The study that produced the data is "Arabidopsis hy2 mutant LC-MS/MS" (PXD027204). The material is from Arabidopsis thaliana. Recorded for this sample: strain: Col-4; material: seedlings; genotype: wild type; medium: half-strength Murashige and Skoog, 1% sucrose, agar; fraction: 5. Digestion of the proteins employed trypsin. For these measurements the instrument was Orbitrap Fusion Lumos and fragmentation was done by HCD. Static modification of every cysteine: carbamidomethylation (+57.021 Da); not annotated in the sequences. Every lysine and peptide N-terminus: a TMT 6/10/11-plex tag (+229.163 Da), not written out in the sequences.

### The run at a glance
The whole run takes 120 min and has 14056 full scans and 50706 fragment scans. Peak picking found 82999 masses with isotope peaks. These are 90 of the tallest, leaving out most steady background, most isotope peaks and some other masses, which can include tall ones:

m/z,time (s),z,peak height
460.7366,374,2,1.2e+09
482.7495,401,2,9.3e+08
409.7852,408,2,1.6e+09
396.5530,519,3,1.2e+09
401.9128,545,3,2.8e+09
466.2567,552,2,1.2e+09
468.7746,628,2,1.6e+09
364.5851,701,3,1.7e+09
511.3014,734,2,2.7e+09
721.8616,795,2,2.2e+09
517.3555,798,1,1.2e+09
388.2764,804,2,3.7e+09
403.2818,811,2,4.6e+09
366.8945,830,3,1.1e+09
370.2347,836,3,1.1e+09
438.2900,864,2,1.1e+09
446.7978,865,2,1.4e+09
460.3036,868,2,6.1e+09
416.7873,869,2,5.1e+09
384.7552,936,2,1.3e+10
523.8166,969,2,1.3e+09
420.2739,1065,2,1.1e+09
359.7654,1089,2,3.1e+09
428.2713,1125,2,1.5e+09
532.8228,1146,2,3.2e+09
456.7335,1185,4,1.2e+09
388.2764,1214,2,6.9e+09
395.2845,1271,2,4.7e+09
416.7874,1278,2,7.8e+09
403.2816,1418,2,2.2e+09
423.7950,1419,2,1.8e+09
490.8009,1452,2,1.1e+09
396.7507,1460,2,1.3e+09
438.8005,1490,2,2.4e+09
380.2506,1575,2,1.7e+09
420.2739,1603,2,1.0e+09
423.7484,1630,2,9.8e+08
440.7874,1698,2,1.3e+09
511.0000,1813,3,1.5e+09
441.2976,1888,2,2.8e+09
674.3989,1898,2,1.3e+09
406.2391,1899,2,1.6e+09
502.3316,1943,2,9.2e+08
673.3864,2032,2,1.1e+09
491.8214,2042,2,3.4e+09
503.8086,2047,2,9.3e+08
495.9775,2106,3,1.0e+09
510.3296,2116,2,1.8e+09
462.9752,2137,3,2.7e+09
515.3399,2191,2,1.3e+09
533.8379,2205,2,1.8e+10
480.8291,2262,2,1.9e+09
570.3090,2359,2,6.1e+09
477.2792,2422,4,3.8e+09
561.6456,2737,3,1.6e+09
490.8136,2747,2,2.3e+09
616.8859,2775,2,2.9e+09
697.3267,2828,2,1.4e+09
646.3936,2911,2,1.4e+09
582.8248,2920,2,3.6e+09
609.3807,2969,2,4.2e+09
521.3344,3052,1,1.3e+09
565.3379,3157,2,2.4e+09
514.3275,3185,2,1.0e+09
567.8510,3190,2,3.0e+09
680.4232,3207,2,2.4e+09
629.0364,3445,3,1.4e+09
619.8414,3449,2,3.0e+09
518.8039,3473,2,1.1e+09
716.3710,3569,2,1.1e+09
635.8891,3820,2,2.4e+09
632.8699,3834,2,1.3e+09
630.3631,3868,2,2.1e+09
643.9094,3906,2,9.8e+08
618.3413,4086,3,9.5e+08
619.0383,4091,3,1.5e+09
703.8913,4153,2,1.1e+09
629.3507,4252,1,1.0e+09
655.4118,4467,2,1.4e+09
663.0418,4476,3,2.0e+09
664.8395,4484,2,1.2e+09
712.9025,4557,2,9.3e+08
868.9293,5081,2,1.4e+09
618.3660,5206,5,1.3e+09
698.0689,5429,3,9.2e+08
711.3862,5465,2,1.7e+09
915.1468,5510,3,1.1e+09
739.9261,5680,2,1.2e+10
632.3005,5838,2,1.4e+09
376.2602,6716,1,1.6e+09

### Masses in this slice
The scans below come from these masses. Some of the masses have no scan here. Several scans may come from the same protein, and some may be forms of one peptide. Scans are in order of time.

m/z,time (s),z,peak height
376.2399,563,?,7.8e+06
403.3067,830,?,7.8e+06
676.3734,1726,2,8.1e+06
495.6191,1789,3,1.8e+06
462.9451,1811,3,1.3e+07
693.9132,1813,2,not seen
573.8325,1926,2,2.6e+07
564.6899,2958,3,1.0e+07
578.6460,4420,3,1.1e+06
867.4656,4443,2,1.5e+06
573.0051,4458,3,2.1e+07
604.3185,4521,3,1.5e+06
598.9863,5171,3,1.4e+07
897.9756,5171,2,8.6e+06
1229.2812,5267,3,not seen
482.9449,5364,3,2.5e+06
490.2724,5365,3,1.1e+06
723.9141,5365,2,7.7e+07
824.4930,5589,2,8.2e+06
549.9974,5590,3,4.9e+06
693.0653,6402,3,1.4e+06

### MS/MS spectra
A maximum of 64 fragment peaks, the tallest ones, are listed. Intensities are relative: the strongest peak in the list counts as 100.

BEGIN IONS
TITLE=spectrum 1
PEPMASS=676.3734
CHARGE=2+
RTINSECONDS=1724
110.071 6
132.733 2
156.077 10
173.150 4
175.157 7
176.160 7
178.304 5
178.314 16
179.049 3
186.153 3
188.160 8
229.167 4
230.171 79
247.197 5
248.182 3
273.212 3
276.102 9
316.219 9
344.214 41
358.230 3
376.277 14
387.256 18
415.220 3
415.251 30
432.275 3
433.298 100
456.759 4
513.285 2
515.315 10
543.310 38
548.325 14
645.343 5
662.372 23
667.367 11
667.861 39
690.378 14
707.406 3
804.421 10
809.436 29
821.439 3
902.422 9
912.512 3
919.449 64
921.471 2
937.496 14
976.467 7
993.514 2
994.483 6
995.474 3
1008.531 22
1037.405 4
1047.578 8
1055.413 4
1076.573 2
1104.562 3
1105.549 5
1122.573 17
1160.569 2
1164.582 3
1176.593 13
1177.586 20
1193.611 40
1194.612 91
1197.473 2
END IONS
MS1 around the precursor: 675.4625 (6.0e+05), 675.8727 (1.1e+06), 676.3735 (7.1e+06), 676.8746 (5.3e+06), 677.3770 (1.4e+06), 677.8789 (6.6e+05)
Assignments: 433.298 = y(2) | 230.171 = tag ion | 919.449 = b(6) | 344.214 = b(1) | 667.861 = precursor-NH3++ | 543.310 = b(3) | 415.251 = b(2) | 809.436 = y(5) | 662.372 = y(4) | 1008.531 = y(7) | 387.256 = a(2) | 376.277 = y(1) | 937.496 = y(6) | 548.325 = y(3) | 690.378 = b(4) | 667.367 = precursor-H2O++ | 804.421 = b(5) | 515.315 = a(3) | 902.422 = b(6)-NH3 | 316.219 = a(1) | 976.467 = b(7) | 645.343 = y(4)-NH3
Proposed peptides:
1. NAQFNDGK [0.99]
Protein: Glycerol-3-phosphate dehydrogenase SDP6, mitochondrial (SDP6, Q9SS48)

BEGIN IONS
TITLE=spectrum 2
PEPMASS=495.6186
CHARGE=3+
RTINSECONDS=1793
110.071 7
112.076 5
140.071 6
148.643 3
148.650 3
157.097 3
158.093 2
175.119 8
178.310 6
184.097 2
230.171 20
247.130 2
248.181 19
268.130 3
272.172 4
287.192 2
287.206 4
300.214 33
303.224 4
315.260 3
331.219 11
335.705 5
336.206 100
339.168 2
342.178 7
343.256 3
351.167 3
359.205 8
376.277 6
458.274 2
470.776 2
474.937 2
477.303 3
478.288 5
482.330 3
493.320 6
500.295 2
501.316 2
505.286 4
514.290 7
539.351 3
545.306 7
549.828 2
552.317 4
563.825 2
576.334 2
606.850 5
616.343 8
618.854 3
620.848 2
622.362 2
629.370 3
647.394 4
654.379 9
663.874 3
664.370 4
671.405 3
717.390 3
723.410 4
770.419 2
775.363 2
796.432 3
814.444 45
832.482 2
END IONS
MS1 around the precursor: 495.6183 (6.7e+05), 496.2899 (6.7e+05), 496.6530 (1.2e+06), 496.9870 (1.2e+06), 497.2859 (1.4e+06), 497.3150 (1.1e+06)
Assignments: 336.206 = b(4)++ | 814.444 = y(8) | 230.171 = tag ion | 654.379 = b(4)-NH3 | 175.119 = y(1) | 359.205 = y(3) | 616.343 = y(6) | 545.306 = y(5) | 342.178 = y(3)-NH3 | 514.290 = b(8)++ | 505.286 = b(8)-H2O++ | 539.351 = b(3)-NH3 | 796.432 = y(8)-H2O | 717.390 = y(7) | 671.405 = b(4) | 482.330 = b(2)-NH3 | 458.274 = y(4) | 470.776 = b(7)++ | 563.825 = b(9)++ | 158.093 = y(1)-NH3
Proposed peptides:
1. RLGDPTASVPSR [0.98]
Protein: Glycerol-3-phosphate dehydrogenase SDP6, mitochondrial (SDP6, Q9SS48)

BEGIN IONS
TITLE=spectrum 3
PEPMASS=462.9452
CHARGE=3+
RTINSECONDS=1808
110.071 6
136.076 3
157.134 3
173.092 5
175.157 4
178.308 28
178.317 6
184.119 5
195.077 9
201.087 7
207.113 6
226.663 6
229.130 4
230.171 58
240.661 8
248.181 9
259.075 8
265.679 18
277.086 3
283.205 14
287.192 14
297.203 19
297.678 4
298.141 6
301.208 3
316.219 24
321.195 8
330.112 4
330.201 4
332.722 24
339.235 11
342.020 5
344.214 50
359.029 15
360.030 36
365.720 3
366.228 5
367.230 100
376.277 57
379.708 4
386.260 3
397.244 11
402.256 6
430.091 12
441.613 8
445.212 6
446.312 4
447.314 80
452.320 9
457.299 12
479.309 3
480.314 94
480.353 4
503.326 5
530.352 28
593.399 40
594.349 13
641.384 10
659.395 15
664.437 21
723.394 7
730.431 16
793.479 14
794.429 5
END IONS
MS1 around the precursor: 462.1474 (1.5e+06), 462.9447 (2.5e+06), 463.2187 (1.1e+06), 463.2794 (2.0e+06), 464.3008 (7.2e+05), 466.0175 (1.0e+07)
Assignments: 367.230 = b(1) | 480.314 = b(2) | 447.314 = y(2) | 230.171 = tag ion | 376.277 = y(1) | 593.399 = b(3) | 530.352 = y(3)-CH4SO | 332.722 = b(4)++ | 664.437 = b(4) | 297.203 = b(3)++ | 265.679 = y(3)-CH4SO++ | 730.431 = y(5)-CH4SO | 659.395 = y(4)-CH4SO | 793.479 = b(5) | 594.349 = y(3) | 397.244 = b(5)++ | 339.235 = a(1) | 452.320 = a(2) | 441.613 = precursor-CH4SO+++ | 240.661 = b(2)++ | 259.075 = internal EM[Oxidation]-H2O | 723.394 = y(4) | 201.087 = internal AE | 110.071 = Imm-H | 794.429 = y(5) | 184.119 = b(1)++ | 173.092 = internal AE-CO | 297.678 = y(3)++ | 277.086 = internal EM[Oxidation]
Proposed peptides:
1. HILAEM[Oxidation]AK [0.99]
Protein: Polyribonucleotide nucleotidyltransferase 1, chloroplastic (PNP1, Q8GZQ3)

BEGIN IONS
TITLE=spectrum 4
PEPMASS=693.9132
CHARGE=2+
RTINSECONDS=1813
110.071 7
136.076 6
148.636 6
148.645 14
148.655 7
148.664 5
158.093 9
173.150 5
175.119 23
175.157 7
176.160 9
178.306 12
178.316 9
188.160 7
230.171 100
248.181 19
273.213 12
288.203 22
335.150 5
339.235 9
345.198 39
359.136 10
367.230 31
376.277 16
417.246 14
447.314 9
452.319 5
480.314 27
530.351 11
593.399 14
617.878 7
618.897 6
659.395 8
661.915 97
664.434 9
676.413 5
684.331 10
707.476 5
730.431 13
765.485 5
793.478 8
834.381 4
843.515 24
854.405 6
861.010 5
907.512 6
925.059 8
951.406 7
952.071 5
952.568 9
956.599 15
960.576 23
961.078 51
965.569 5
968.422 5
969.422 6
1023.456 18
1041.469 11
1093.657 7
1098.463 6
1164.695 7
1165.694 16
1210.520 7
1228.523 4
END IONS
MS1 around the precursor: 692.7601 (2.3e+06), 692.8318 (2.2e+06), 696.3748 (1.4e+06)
Same neutral mass as scan 3, in a different charge state and at about the same time. Shared peaks include scan 3's b(1), b(2), b(3), b(4), b(5), y(1) and y(2).
Assignments: 230.171 = tag ion | 661.915 = precursor-CH4SO++ | 367.230 = b(1) | 480.314 = b(2) | 843.515 = y(6)-CH4SO | 376.277 = y(1) | 956.599 = y(7)-CH4SO | 593.399 = b(3) | 730.431 = y(5)-CH4SO | 530.351 = y(3)-CH4SO | 447.314 = y(2) | 339.235 = a(1) | 664.434 = b(4) | 659.395 = y(4)-CH4SO | 793.478 = b(5) | 110.071 = Imm-H | 907.512 = y(6) | 765.485 = a(5) | 452.319 = a(2)
Proposed peptides:
1. HILAEM[Oxidation]AK [0.99]
Protein: Polyribonucleotide nucleotidyltransferase 1, chloroplastic (PNP1, Q8GZQ3)

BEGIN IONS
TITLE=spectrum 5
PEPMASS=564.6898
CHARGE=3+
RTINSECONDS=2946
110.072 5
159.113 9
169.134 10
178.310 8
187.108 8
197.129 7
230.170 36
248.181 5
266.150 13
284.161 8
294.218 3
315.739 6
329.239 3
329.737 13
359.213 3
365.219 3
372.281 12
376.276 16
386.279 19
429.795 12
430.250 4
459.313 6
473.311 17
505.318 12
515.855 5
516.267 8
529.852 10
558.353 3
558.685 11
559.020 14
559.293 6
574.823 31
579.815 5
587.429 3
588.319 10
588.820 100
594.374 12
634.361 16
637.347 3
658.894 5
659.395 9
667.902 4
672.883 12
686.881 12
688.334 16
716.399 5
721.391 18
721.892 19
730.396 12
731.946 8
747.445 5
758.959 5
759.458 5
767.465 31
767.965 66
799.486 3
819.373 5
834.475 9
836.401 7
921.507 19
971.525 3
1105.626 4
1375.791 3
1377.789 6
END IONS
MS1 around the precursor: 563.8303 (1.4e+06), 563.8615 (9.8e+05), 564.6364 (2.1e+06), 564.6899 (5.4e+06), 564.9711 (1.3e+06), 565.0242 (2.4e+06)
Assignments: 230.170 = tag ion | 921.507 = y(6) | 386.279 = b(3)++ | 473.311 = b(5)++ | 376.276 = y(1) | 634.361 = y(3) | 559.020 = precursor-H2O+++ M+1 | 329.737 = b(2)++ | 505.318 = y(2) | 429.795 = b(4)++ | 594.374 = b(7)++ | 558.685 = precursor-H2O+++ | 529.852 = b(6)++ | 659.395 = b(8)++ M+1 | 834.475 = y(5) | 658.894 = b(8)++ | 747.445 = y(4) | 1105.626 = y(8) | 365.219 = y(4)-H2O++ | 294.218 = b(1)++ | 587.429 = b(1)
Proposed peptides:
1. KAISSLEEK [0.99]
Protein: Polyribonucleotide nucleotidyltransferase 1, chloroplastic (PNP1, Q8GZQ3)
Further peaks fit a co-eluting peptide: EAEEMKPVSVD [z=3] - 430.250 = b(2) | 516.267 = y(5) | 559.293 = b(3) | 688.334 = b(4) | 819.373 = b(5)

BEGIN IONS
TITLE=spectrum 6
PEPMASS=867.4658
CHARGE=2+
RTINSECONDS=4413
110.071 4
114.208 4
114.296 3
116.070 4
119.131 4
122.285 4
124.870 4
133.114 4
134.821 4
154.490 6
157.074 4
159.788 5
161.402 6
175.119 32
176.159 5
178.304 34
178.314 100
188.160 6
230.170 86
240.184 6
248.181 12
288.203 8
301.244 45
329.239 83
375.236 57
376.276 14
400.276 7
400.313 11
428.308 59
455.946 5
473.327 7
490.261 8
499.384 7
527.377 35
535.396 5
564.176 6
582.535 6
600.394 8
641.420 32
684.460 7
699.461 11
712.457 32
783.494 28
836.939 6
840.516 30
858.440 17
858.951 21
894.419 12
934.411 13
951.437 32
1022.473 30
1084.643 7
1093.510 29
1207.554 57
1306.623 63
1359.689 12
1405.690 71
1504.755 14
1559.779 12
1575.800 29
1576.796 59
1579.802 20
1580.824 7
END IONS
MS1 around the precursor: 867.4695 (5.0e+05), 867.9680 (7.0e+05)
Assignments: 230.170 = tag ion | 329.239 = b(1) | 1405.690 = y(13) | 1306.623 = y(12) | 428.308 = b(2) | 1207.554 = y(11) | 375.236 = y(3) | 301.244 = a(1) | 527.377 = b(3) | 641.420 = b(4) | 951.437 = y(8) | 175.119 = y(1) | 712.457 = b(5) | 840.516 = b(7) | 1022.473 = y(9) | 1093.510 = y(10) | 783.494 = b(6) | 858.951 = precursor-NH3++ | 934.411 = y(8)-NH3 | 894.419 = y(7) | 1359.689 = b(11) | 400.313 = a(2) | 490.261 = y(4) | 288.203 = y(2) | 1084.643 = b(9) | 499.384 = a(3) | 684.460 = a(5)
Proposed peptides:
1. VVVNAAGPFCDSIR [0.99]
Protein: Glycerol-3-phosphate dehydrogenase SDP6, mitochondrial (SDP6, Q9SS48)

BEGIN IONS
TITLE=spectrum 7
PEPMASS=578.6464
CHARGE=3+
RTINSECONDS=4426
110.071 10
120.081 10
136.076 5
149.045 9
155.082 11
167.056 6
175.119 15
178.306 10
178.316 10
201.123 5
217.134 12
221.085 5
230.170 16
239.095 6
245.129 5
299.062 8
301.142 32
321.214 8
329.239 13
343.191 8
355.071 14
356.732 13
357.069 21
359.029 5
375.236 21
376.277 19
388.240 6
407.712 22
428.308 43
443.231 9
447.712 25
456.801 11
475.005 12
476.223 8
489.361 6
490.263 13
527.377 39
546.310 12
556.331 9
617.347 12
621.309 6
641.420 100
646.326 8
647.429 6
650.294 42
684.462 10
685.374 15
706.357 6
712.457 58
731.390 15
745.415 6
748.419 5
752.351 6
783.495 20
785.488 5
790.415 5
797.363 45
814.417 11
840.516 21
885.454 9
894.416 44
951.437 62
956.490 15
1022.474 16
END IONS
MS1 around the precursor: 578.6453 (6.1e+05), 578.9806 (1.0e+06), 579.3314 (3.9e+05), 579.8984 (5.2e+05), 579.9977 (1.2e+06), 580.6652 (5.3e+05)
Same neutral mass as scan 6, at another charge and at about the same time. The peaks in common include scan 6's b(6), b(7), y(1), y(3), y(4), y(7), y(8) and y(9).
Assignments: 641.420 = b(4) | 951.437 = y(8) | 712.457 = b(5) | 797.363 = y(6) | 894.416 = y(7) | 428.308 = b(2) | 650.294 = y(5) | 527.377 = b(3) | 447.712 = y(7)++ | 840.516 = b(7) | 375.236 = y(3) | 783.495 = b(6) | 230.170 = tag ion | 1022.474 = y(9) | 175.119 = y(1) | 490.263 = y(4) | 329.239 = b(1) | 217.134 = internal PF-CO | 155.082 = internal GP | 120.081 = Imm-F | 684.462 = a(5) | 476.223 = y(8)++ | 245.129 = internal PF | 201.123 = internal SI
Proposed peptides:
1. VVVNAAGPFCDSIR [0.99]
Protein: Glycerol-3-phosphate dehydrogenase SDP6, mitochondrial (SDP6, Q9SS48)

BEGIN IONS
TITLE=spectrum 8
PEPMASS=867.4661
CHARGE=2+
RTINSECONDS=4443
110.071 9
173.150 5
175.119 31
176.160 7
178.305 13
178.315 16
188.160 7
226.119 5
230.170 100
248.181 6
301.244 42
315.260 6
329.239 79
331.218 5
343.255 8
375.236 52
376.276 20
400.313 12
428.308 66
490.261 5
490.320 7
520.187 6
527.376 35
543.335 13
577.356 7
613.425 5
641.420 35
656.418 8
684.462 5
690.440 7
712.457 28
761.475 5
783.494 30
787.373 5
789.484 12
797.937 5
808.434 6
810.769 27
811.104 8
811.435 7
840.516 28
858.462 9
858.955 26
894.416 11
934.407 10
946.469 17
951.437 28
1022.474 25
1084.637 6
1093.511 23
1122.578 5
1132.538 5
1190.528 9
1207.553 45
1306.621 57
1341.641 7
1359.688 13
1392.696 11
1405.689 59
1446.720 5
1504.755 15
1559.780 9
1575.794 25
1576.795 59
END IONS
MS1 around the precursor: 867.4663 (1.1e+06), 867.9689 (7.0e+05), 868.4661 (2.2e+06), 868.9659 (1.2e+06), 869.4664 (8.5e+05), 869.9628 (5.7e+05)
Same neutral mass as scan 7, at another charge and at about the same time. The peaks in common include that scan's b(6), b(7), y(1), y(3), y(4), y(7), y(8) and y(9).
Assignments: 230.170 = tag ion | 329.239 = b(1) | 428.308 = b(2) | 1405.689 = y(13) | 1306.621 = y(12) | 375.236 = y(3) | 1207.553 = y(11) | 301.244 = a(1) | 527.376 = b(3) | 641.420 = b(4) | 175.119 = y(1) | 783.494 = b(6) | 712.457 = b(5) | 951.437 = y(8) | 840.516 = b(7) | 858.955 = precursor-NH3++ | 1022.474 = y(9) | 1093.511 = y(10) | 1359.688 = b(11) | 400.313 = a(2) | 894.416 = y(7) | 934.407 = y(8)-NH3 | 1190.528 = y(11)-NH3 | 858.462 = precursor-H2O++ | 520.187 = internal PFCD | 1084.637 = b(9) | 490.261 = y(4) | 613.425 = a(4) | 684.462 = a(5) | 1446.720 = b(12) | 226.119 = internal AGP
Proposed peptides:
1. VVVNAAGPFCDSIR [0.99]
Protein: Glycerol-3-phosphate dehydrogenase SDP6, mitochondrial (SDP6, Q9SS48)

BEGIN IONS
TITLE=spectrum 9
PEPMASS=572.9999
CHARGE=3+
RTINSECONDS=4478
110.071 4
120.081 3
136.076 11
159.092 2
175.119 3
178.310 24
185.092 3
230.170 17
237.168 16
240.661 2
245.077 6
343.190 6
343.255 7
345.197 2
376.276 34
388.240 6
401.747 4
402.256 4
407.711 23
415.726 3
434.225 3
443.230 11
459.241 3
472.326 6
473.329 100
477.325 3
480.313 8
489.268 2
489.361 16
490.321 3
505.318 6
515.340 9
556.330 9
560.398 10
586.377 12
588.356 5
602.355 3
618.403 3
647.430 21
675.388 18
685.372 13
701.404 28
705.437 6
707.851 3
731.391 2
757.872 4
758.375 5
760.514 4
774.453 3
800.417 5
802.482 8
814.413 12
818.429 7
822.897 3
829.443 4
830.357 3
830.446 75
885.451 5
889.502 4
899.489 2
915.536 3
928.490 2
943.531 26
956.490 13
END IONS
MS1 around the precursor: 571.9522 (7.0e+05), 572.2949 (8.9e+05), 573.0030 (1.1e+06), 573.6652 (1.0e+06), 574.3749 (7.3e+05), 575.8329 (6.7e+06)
Assignments: 473.329 = y(2) | 830.446 = b(6) | 376.276 = y(1) | 701.404 = b(5) | 943.531 = b(7) | 675.388 = y(4) | 230.170 = tag ion | 237.168 = y(2)++ | 586.377 = b(4) | 515.340 = b(3) | 245.077 = internal DE | 588.356 = y(3) | 402.256 = b(2) | 915.536 = a(7) | 774.453 = y(5)
Proposed peptides:
1. ATLADELVSDPK [0.99]
Protein: T22H22.18 (T22H22.18, Q9ZVL7)

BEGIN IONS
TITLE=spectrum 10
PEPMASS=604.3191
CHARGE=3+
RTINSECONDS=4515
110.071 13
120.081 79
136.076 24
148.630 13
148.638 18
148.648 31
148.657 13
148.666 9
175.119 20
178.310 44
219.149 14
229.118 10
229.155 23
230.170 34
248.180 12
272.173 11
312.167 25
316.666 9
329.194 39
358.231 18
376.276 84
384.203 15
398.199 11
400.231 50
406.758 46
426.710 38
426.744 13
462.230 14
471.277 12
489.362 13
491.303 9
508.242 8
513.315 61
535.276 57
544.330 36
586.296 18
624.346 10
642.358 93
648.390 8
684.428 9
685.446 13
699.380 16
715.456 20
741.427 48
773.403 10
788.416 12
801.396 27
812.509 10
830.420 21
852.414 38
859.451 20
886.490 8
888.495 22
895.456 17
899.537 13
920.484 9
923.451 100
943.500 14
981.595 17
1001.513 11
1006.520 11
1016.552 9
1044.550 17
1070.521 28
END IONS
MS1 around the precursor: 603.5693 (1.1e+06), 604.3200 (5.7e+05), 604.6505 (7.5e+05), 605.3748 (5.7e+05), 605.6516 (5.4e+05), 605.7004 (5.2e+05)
Assignments: 923.451 = b(7) | 642.358 = y(6) | 120.081 = Imm-F | 513.315 = y(5) | 535.276 = b(3) | 400.231 = y(4) | 741.427 = y(7) | 329.194 = y(3) | 852.414 = b(6) | 230.170 = tag ion | 1070.521 = b(8) | 312.167 = y(3)-NH3 | 136.076 = Imm-Y | 888.495 = y(8) | 859.451 = b(7)-CH4SO | 175.119 = y(1) | 895.456 = a(7) | 788.416 = b(6)-CH4SO | 471.277 = b(3)-CH4SO | 1006.520 = b(8)-CH4SO | 624.346 = y(6)-H2O | 229.118 = internal VE | 1016.552 = y(10)
Proposed peptides:
1. SM[Oxidation]APYGAFVEIAPGR [0.99]
Protein: Polyribonucleotide nucleotidyltransferase 1, chloroplastic (PNP1, Q8GZQ3)
Further peaks fit a co-eluting peptide: SINPQTIMLGQEPR [z=3] - 272.173 = y(2) | 544.330 = b(3) | 586.296 = y(5) | 699.380 = y(6) | 830.420 = y(7) | 943.500 = y(8) | 1044.550 = y(9)

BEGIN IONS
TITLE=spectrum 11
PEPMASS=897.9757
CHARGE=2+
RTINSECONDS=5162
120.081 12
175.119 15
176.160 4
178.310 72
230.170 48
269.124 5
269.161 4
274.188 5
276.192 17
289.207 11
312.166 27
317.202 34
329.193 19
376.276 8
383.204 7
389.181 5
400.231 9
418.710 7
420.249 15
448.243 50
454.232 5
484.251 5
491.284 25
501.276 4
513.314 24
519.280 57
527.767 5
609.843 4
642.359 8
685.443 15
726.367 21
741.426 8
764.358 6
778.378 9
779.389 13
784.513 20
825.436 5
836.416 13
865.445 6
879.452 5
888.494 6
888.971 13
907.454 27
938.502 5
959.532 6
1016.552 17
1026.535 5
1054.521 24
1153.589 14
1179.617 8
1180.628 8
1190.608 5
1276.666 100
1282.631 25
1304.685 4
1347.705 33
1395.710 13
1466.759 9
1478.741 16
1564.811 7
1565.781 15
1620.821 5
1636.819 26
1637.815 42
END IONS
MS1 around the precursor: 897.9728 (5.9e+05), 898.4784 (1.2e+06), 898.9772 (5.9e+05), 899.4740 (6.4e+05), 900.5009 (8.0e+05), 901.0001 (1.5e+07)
Relative to scan 10, the neutral mass is about 16.00 Da lighter. Shared peaks include that scan's y(1), y(3), y(4), y(5), y(6), y(7), y(8) and y(10). Shifted by that mass: scan 10's b(3) to 519.280, b(6) to 836.416, b(7) to 907.454, b(8) to 1054.521.
Assignments: 1276.666 = y(12) | 519.280 = b(3) | 448.243 = b(2) | 230.170 = tag ion | 317.202 = b(1) | 1347.705 = y(13) | 907.454 = b(7) | 312.166 = y(3)-NH3 | 1282.631 = b(10) | 491.284 = a(3) | 1054.521 = b(8) | 513.314 = y(5) | 329.193 = y(3) | 1016.552 = y(10) | 1478.741 = y(14) | 175.119 = y(1) | 420.249 = a(2) | 1153.589 = b(9) | 836.416 = b(6) | 1395.710 = b(11) | 779.389 = b(5) | 888.971 = precursor-H2O++ | 120.081 = Imm-F | 289.207 = a(1) | 1466.759 = b(12) | 400.231 = y(4) | 642.359 = y(6) | 741.426 = y(7) | 1179.617 = y(11) | 1180.628 = y(11) M+1 | 383.204 = y(4)-NH3 | 959.532 = y(9) | 888.494 = y(8) | 389.181 = internal APYG | 1620.821 = b(14)
Proposed peptides:
1. SMAPYGAFVEIAPGR [0.99]
Protein: Polyribonucleotide nucleotidyltransferase 1, chloroplastic (PNP1, Q8GZQ3)

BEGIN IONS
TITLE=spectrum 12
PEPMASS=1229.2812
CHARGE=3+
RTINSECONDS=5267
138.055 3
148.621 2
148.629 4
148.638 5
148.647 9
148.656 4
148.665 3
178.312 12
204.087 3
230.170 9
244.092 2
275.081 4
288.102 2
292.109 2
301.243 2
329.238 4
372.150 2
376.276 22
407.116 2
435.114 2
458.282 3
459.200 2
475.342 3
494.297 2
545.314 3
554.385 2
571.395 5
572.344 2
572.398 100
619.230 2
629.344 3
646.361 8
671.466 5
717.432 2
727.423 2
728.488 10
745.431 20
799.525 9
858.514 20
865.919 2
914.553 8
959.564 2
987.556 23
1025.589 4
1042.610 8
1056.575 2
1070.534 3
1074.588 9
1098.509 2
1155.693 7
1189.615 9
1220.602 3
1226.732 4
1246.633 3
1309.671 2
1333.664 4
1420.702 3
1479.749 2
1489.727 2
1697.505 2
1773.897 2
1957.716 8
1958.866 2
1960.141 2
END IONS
Assignments: 572.398 = y(3) | 987.556 = b(7) | 376.276 = y(1) | 858.514 = b(6) | 745.431 = b(5) | 728.488 = y(5) | 1189.615 = b(9) | 799.525 = y(6) | 230.170 = tag ion | 1074.588 = b(8) | 1042.610 = y(8) | 646.361 = b(4) | 914.553 = y(7) | 1155.693 = y(9) | 671.466 = y(4) | 1333.664 = b(11) | 329.238 = b(1) | 1025.589 = y(8)-NH3 | 275.081 = internal CGG | 1226.732 = y(10) | 458.282 = b(2) | 545.314 = b(3) | 475.342 = y(2) | 1246.633 = b(10) | 1420.702 = b(12) | 435.114 = internal CGGC | 554.385 = y(3)-H2O | 717.432 = a(5) | 301.243 = a(1) | 244.092 = internal QD | 727.423 = b(5)-H2O | 1056.575 = b(8)-H2O | 959.564 = a(7) | 1489.727 = b(13)-H2O | 372.150 = internal QDAG
Proposed peptides:
1. VESTVIESN[Deamidated]GSSSM[Oxidation]ASVCGGCLALQDAGVPVK as its M+1 isotope [0.90]
Protein: Polyribonucleotide nucleotidyltransferase 1, chloroplastic (PNP1, Q8GZQ3)

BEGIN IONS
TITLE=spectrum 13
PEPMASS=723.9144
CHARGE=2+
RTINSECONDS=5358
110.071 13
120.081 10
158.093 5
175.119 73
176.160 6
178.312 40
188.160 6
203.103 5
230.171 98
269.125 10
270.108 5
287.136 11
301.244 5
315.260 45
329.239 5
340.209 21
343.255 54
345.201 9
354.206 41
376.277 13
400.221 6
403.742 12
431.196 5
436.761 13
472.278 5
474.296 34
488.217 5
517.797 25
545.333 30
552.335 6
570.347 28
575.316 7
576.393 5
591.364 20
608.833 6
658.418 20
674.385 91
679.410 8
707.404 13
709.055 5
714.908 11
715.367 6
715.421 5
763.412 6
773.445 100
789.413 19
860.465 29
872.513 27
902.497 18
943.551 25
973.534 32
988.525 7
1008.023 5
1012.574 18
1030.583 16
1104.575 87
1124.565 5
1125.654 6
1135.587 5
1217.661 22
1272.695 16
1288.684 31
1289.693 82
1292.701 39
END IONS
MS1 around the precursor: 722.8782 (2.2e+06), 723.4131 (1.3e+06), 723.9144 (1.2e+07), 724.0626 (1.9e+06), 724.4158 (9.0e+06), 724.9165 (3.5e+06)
Assignments: 773.445 = b(5) | 230.171 = tag ion | 674.385 = y(6) | 1104.575 = y(10) | 175.119 = y(1) | 343.255 = b(1) | 315.260 = a(1) | 474.296 = b(2) | 973.534 = y(9) | 545.333 = b(3) | 872.513 = b(6) | 943.551 = b(7) | 658.418 = b(4) | 789.413 = y(7) | 902.497 = y(8) | 1012.574 = b(8)-H2O | 1030.583 = b(8) | 287.136 = y(2)-NH3 | 714.908 = precursor-H2O++ | 575.316 = y(5) | 400.221 = y(3)-NH3 | 1125.654 = b(9)-H2O | 431.196 = internal MAID | 158.093 = y(1)-NH3
Proposed peptides:
1. IMAIDVASLER [0.99]
Protein: Polyribonucleotide nucleotidyltransferase 1, chloroplastic (PNP1, Q8GZQ3)

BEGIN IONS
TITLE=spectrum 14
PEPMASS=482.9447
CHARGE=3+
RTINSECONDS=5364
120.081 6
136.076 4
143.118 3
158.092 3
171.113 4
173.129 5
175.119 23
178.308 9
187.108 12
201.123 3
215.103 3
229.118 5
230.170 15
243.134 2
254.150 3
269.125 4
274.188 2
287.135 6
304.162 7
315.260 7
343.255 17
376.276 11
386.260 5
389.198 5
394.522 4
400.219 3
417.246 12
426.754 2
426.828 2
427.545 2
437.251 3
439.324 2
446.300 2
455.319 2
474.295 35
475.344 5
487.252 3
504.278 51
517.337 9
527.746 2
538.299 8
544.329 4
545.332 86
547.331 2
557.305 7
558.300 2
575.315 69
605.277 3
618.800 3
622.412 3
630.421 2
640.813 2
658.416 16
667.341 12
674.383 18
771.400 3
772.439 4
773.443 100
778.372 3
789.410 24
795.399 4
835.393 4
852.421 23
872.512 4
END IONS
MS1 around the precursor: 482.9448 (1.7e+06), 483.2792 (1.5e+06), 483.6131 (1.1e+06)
The same neutral mass as scan 13, in a different charge state and at about the same time. Recurring here: scan 13's b(3), b(4), b(5), b(6), y(1), y(5), y(6) and y(7).
Assignments: 773.443 = b(5) | 545.332 = b(3) | 575.315 = y(5) | 504.278 = y(4) | 474.295 = b(2) | 789.410 = y(7) | 175.119 = y(1) | 674.383 = y(6) | 343.255 = b(1) | 658.416 = b(4) | 230.170 = tag ion | 187.108 = internal DV-CO | 417.246 = y(3) | 517.337 = a(3) | 315.260 = a(1) | 557.305 = y(5)-H2O | 304.162 = y(2) | 287.135 = y(2)-NH3 | 173.129 = internal SL-CO | 229.118 = internal ID | 872.512 = b(6) | 171.113 = internal VA | 215.103 = internal DV | 400.219 = y(3)-NH3 | 143.118 = internal VA-CO | 487.252 = y(4)-NH3 | 201.123 = internal SL | 771.400 = y(7)-H2O | 158.092 = y(1)-NH3 | 243.134 = internal LE | 446.300 = a(2) | 630.421 = a(4)
Proposed peptides:
1. IMAIDVASLER [0.99]
Protein: Polyribonucleotide nucleotidyltransferase 1, chloroplastic (PNP1, Q8GZQ3)

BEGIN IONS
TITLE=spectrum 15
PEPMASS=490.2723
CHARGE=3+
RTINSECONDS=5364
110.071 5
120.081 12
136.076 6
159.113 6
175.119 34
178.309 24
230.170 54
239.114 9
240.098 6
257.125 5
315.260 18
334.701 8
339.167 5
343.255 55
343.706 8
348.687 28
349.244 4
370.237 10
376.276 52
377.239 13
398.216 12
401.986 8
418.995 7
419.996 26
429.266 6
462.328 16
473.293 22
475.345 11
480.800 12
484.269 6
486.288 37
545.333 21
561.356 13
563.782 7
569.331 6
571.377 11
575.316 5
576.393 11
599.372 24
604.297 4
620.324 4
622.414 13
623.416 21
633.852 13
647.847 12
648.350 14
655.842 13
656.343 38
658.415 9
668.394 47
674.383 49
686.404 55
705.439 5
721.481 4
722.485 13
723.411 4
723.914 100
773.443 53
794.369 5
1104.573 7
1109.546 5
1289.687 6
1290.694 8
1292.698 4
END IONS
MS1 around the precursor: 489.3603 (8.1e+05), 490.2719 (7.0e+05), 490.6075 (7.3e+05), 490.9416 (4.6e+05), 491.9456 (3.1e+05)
Against scan 13, this peptide measures about 21.98 Da heavier. The peaks in common include scan 13's b(1), b(3), b(4), b(5) and y(1).
Assignments: 343.255 = b(1) | 230.170 = tag ion | 773.443 = b(5) | 175.119 = y(1) | 348.687 = y(6)++ | 545.333 = b(3) | 315.260 = a(1) | 658.415 = b(4) | 563.782 = y(10)++ | 484.269 = precursor-H2O+++ | 794.369 = y(7)-NH3
Proposed peptides:
1. IMAIDVASLER plus a sodium ion in place of a proton (+21.982 Da), site not determined [0.90]
Protein: Polyribonucleotide nucleotidyltransferase 1, chloroplastic (PNP1, Q8GZQ3)

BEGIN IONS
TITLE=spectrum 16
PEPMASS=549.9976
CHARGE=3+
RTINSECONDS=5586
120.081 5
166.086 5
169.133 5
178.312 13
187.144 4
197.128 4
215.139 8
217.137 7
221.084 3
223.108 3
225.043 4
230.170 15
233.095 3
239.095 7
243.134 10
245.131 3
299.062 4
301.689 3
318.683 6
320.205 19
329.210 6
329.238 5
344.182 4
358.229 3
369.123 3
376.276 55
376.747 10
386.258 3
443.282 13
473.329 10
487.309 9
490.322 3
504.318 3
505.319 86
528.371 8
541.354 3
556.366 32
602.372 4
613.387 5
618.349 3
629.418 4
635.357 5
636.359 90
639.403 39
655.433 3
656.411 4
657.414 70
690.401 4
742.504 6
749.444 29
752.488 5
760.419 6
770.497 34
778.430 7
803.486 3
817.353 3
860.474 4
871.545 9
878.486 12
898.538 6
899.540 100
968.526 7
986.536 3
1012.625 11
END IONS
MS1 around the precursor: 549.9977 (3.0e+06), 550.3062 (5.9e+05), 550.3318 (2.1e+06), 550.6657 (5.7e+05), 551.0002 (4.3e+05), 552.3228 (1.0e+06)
Assignments: 899.540 = b(7) | 636.359 = y(3) | 505.319 = y(2) | 657.414 = b(5) | 376.276 = y(1) | 639.403 = b(5)-H2O | 770.497 = b(6) | 556.366 = b(4) | 749.444 = y(4) | 230.170 = tag ion | 443.282 = b(3) | 878.486 = y(5) | 1012.625 = b(8) | 243.134 = internal LE | 487.309 = y(2)-H2O | 871.545 = a(7) | 215.139 = internal IT | 528.371 = a(4) | 217.137 = internal IM-CO | 742.504 = a(6) | 318.683 = y(3)++ | 329.238 = b(1) | 752.488 = b(6)-H2O | 860.474 = y(5)-H2O | 629.418 = a(5) | 187.144 = internal IT-CO | 344.182 = internal TLE | 197.128 = internal IT-H2O | 386.258 = b(2) | 245.131 = internal IM | 618.349 = y(3)-H2O
Proposed peptides:
1. VGGITLEIMEK [0.99]
Protein: Polyribonucleotide nucleotidyltransferase 1, chloroplastic (PNP1, Q8GZQ3)

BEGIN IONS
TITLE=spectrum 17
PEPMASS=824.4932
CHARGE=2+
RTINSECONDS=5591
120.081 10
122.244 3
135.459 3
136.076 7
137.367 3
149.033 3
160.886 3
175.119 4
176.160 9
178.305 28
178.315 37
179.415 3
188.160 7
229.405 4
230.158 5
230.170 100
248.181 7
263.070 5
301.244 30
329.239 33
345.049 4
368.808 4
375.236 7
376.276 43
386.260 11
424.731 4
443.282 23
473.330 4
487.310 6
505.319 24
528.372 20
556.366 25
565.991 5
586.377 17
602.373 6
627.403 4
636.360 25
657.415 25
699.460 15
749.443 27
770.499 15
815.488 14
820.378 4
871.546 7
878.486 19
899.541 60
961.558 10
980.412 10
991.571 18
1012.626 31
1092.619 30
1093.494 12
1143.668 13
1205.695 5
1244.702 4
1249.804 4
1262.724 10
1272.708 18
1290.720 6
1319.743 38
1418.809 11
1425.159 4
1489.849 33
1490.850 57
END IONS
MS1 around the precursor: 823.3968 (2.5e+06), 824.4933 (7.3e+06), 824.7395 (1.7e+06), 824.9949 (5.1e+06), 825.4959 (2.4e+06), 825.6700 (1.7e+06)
The same neutral mass as scan 16, at another charge and at about the same time. Shared peaks include that scan's b(6), b(7), b(8), y(1), y(2), y(3), y(4) and y(5).
Assignments: 230.170 = tag ion | 899.541 = b(7) | 376.276 = y(1) | 1319.743 = y(10) | 329.239 = b(1) | 1012.626 = b(8) | 301.244 = a(1) | 1092.619 = y(7) | 749.443 = y(4) | 636.360 = y(3) | 556.366 = b(4) | 657.415 = b(5) | 505.319 = y(2) | 443.282 = b(3) | 528.372 = a(4) | 878.486 = y(5) | 1272.708 = b(10) | 991.571 = y(6) | 770.499 = b(6) | 815.488 = precursor-H2O++ | 1143.668 = b(9) | 386.260 = b(2) | 1262.724 = y(9) | 871.546 = a(7) | 487.310 = y(2)-H2O | 1205.695 = y(8) | 1244.702 = y(9)-H2O
Proposed peptides:
1. VGGITLEIMEK [0.99]
Protein: Polyribonucleotide nucleotidyltransferase 1, chloroplastic (PNP1, Q8GZQ3)
Further peaks fit a co-eluting peptide: VSAVLFDM[Oxidation]DGVLCNSEDLSR [z=3] - 175.119 = y(1) | 375.236 = y(3) | 586.377 = b(4) | 699.460 = b(5) | 820.378 = y(7) | 961.558 = b(7) | 980.412 = y(8) | 1093.494 = y(9)

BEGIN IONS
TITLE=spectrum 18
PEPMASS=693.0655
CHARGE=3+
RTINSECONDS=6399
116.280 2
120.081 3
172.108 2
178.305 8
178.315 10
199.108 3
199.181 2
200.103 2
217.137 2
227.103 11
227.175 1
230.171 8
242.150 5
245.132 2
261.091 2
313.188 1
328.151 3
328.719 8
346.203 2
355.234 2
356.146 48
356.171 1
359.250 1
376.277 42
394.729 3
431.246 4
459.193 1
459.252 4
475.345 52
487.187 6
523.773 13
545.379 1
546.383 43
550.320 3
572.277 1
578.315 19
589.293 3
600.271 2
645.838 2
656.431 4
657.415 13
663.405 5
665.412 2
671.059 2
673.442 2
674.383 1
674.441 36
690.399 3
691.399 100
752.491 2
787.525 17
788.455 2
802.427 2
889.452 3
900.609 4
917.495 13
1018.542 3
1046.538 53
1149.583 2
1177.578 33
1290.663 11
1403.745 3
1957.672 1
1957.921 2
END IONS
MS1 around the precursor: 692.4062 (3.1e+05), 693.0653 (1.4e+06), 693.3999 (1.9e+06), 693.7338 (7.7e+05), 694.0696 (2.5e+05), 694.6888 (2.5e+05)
Assignments: 691.399 = b(4) | 1046.538 = b(7) | 475.345 = y(2) | 356.146 = internal PEE | 546.383 = y(3) | 376.277 = y(1) | 674.441 = y(4) | 1177.578 = b(8) | 578.315 = b(3) | 787.525 = y(5) | 917.495 = b(6) | 657.415 = y(4)-NH3 | 227.103 = internal PE | 1290.663 = b(9) | 230.171 = tag ion | 487.187 = internal PEEM | 663.405 = a(4) | 242.150 = internal LQ | 900.609 = y(6) | 431.246 = b(2) | 656.431 = y(4)-H2O | 550.320 = a(3) | 1018.542 = a(7) | 1403.745 = b(10) | 199.108 = internal PE-CO | 120.081 = Imm-F | 600.271 = internal PEEML | 1149.583 = a(8) | 245.132 = internal ML | 217.137 = internal ML-CO | 199.181 = internal LL-CO | 261.091 = internal EM | 172.108 = internal QA-CO | 200.103 = internal QA | 788.455 = b(5) | 355.234 = internal LLQ | 313.188 = internal LQA | 359.250 = y(1)-NH3 | 227.175 = internal LL
Proposed peptides:
1. SNFLPEEMLLQAVK [0.99]
Protein: Polyribonucleotide nucleotidyltransferase 1, chloroplastic (PNP1, Q8GZQ3)

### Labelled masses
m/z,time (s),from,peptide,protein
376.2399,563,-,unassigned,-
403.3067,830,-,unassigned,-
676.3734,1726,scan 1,NAQFNDGK,SDP6
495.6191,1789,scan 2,RLGDPTASVPSR,SDP6
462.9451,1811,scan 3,HILAEM[Oxidation]AK,PNP1
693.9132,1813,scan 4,HILAEM[Oxidation]AK,PNP1
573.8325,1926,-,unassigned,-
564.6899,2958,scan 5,KAISSLEEK,PNP1
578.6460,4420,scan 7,VVVNAAGPFCDSIR,SDP6
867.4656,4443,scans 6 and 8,VVVNAAGPFCDSIR,SDP6
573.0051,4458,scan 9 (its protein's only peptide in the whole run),ATLADELVSDPK,T22H22.18 (rests on one peptide)
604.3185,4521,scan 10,SM[Oxidation]APYGAFVEIAPGR,PNP1
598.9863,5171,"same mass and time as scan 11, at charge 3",SMAPYGAFVEIAPGR,PNP1
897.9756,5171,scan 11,SMAPYGAFVEIAPGR,PNP1
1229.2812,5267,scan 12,VESTVIESN[Deamidated]GSSSM[Oxidation]ASVCGGCLALQDAGVPVK as its M+1 isotope,PNP1
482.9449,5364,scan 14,IMAIDVASLER,PNP1
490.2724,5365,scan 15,IMAIDVASLER with a sodium ion in place of a proton (+21.982 Da); the site is not settled,PNP1
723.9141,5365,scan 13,IMAIDVASLER,PNP1
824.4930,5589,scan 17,VGGITLEIMEK,PNP1
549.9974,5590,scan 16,VGGITLEIMEK,PNP1
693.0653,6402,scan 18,SNFLPEEMLLQAVK,PNP1

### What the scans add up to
- Scans 1, 2, 6, 7 and 8: 3 peptides of Glycerol-3-phosphate dehydrogenase SDP6, mitochondrial (SDP6, Q9SS48). These scans cover residues 47-58, 289-302 and 620-627 of its 629 residues.
- Scans 3, 4, 5, 10, 11, 12, 13, 14, 15, 16, 17 and 18: 7 peptides of Polyribonucleotide nucleotidyltransferase 1, chloroplastic (PNP1, Q8GZQ3). These scans cover residues 276-289, 351-359, 560-591, 650-660, 671-678, 737-747 and 772-786 of its 922 residues.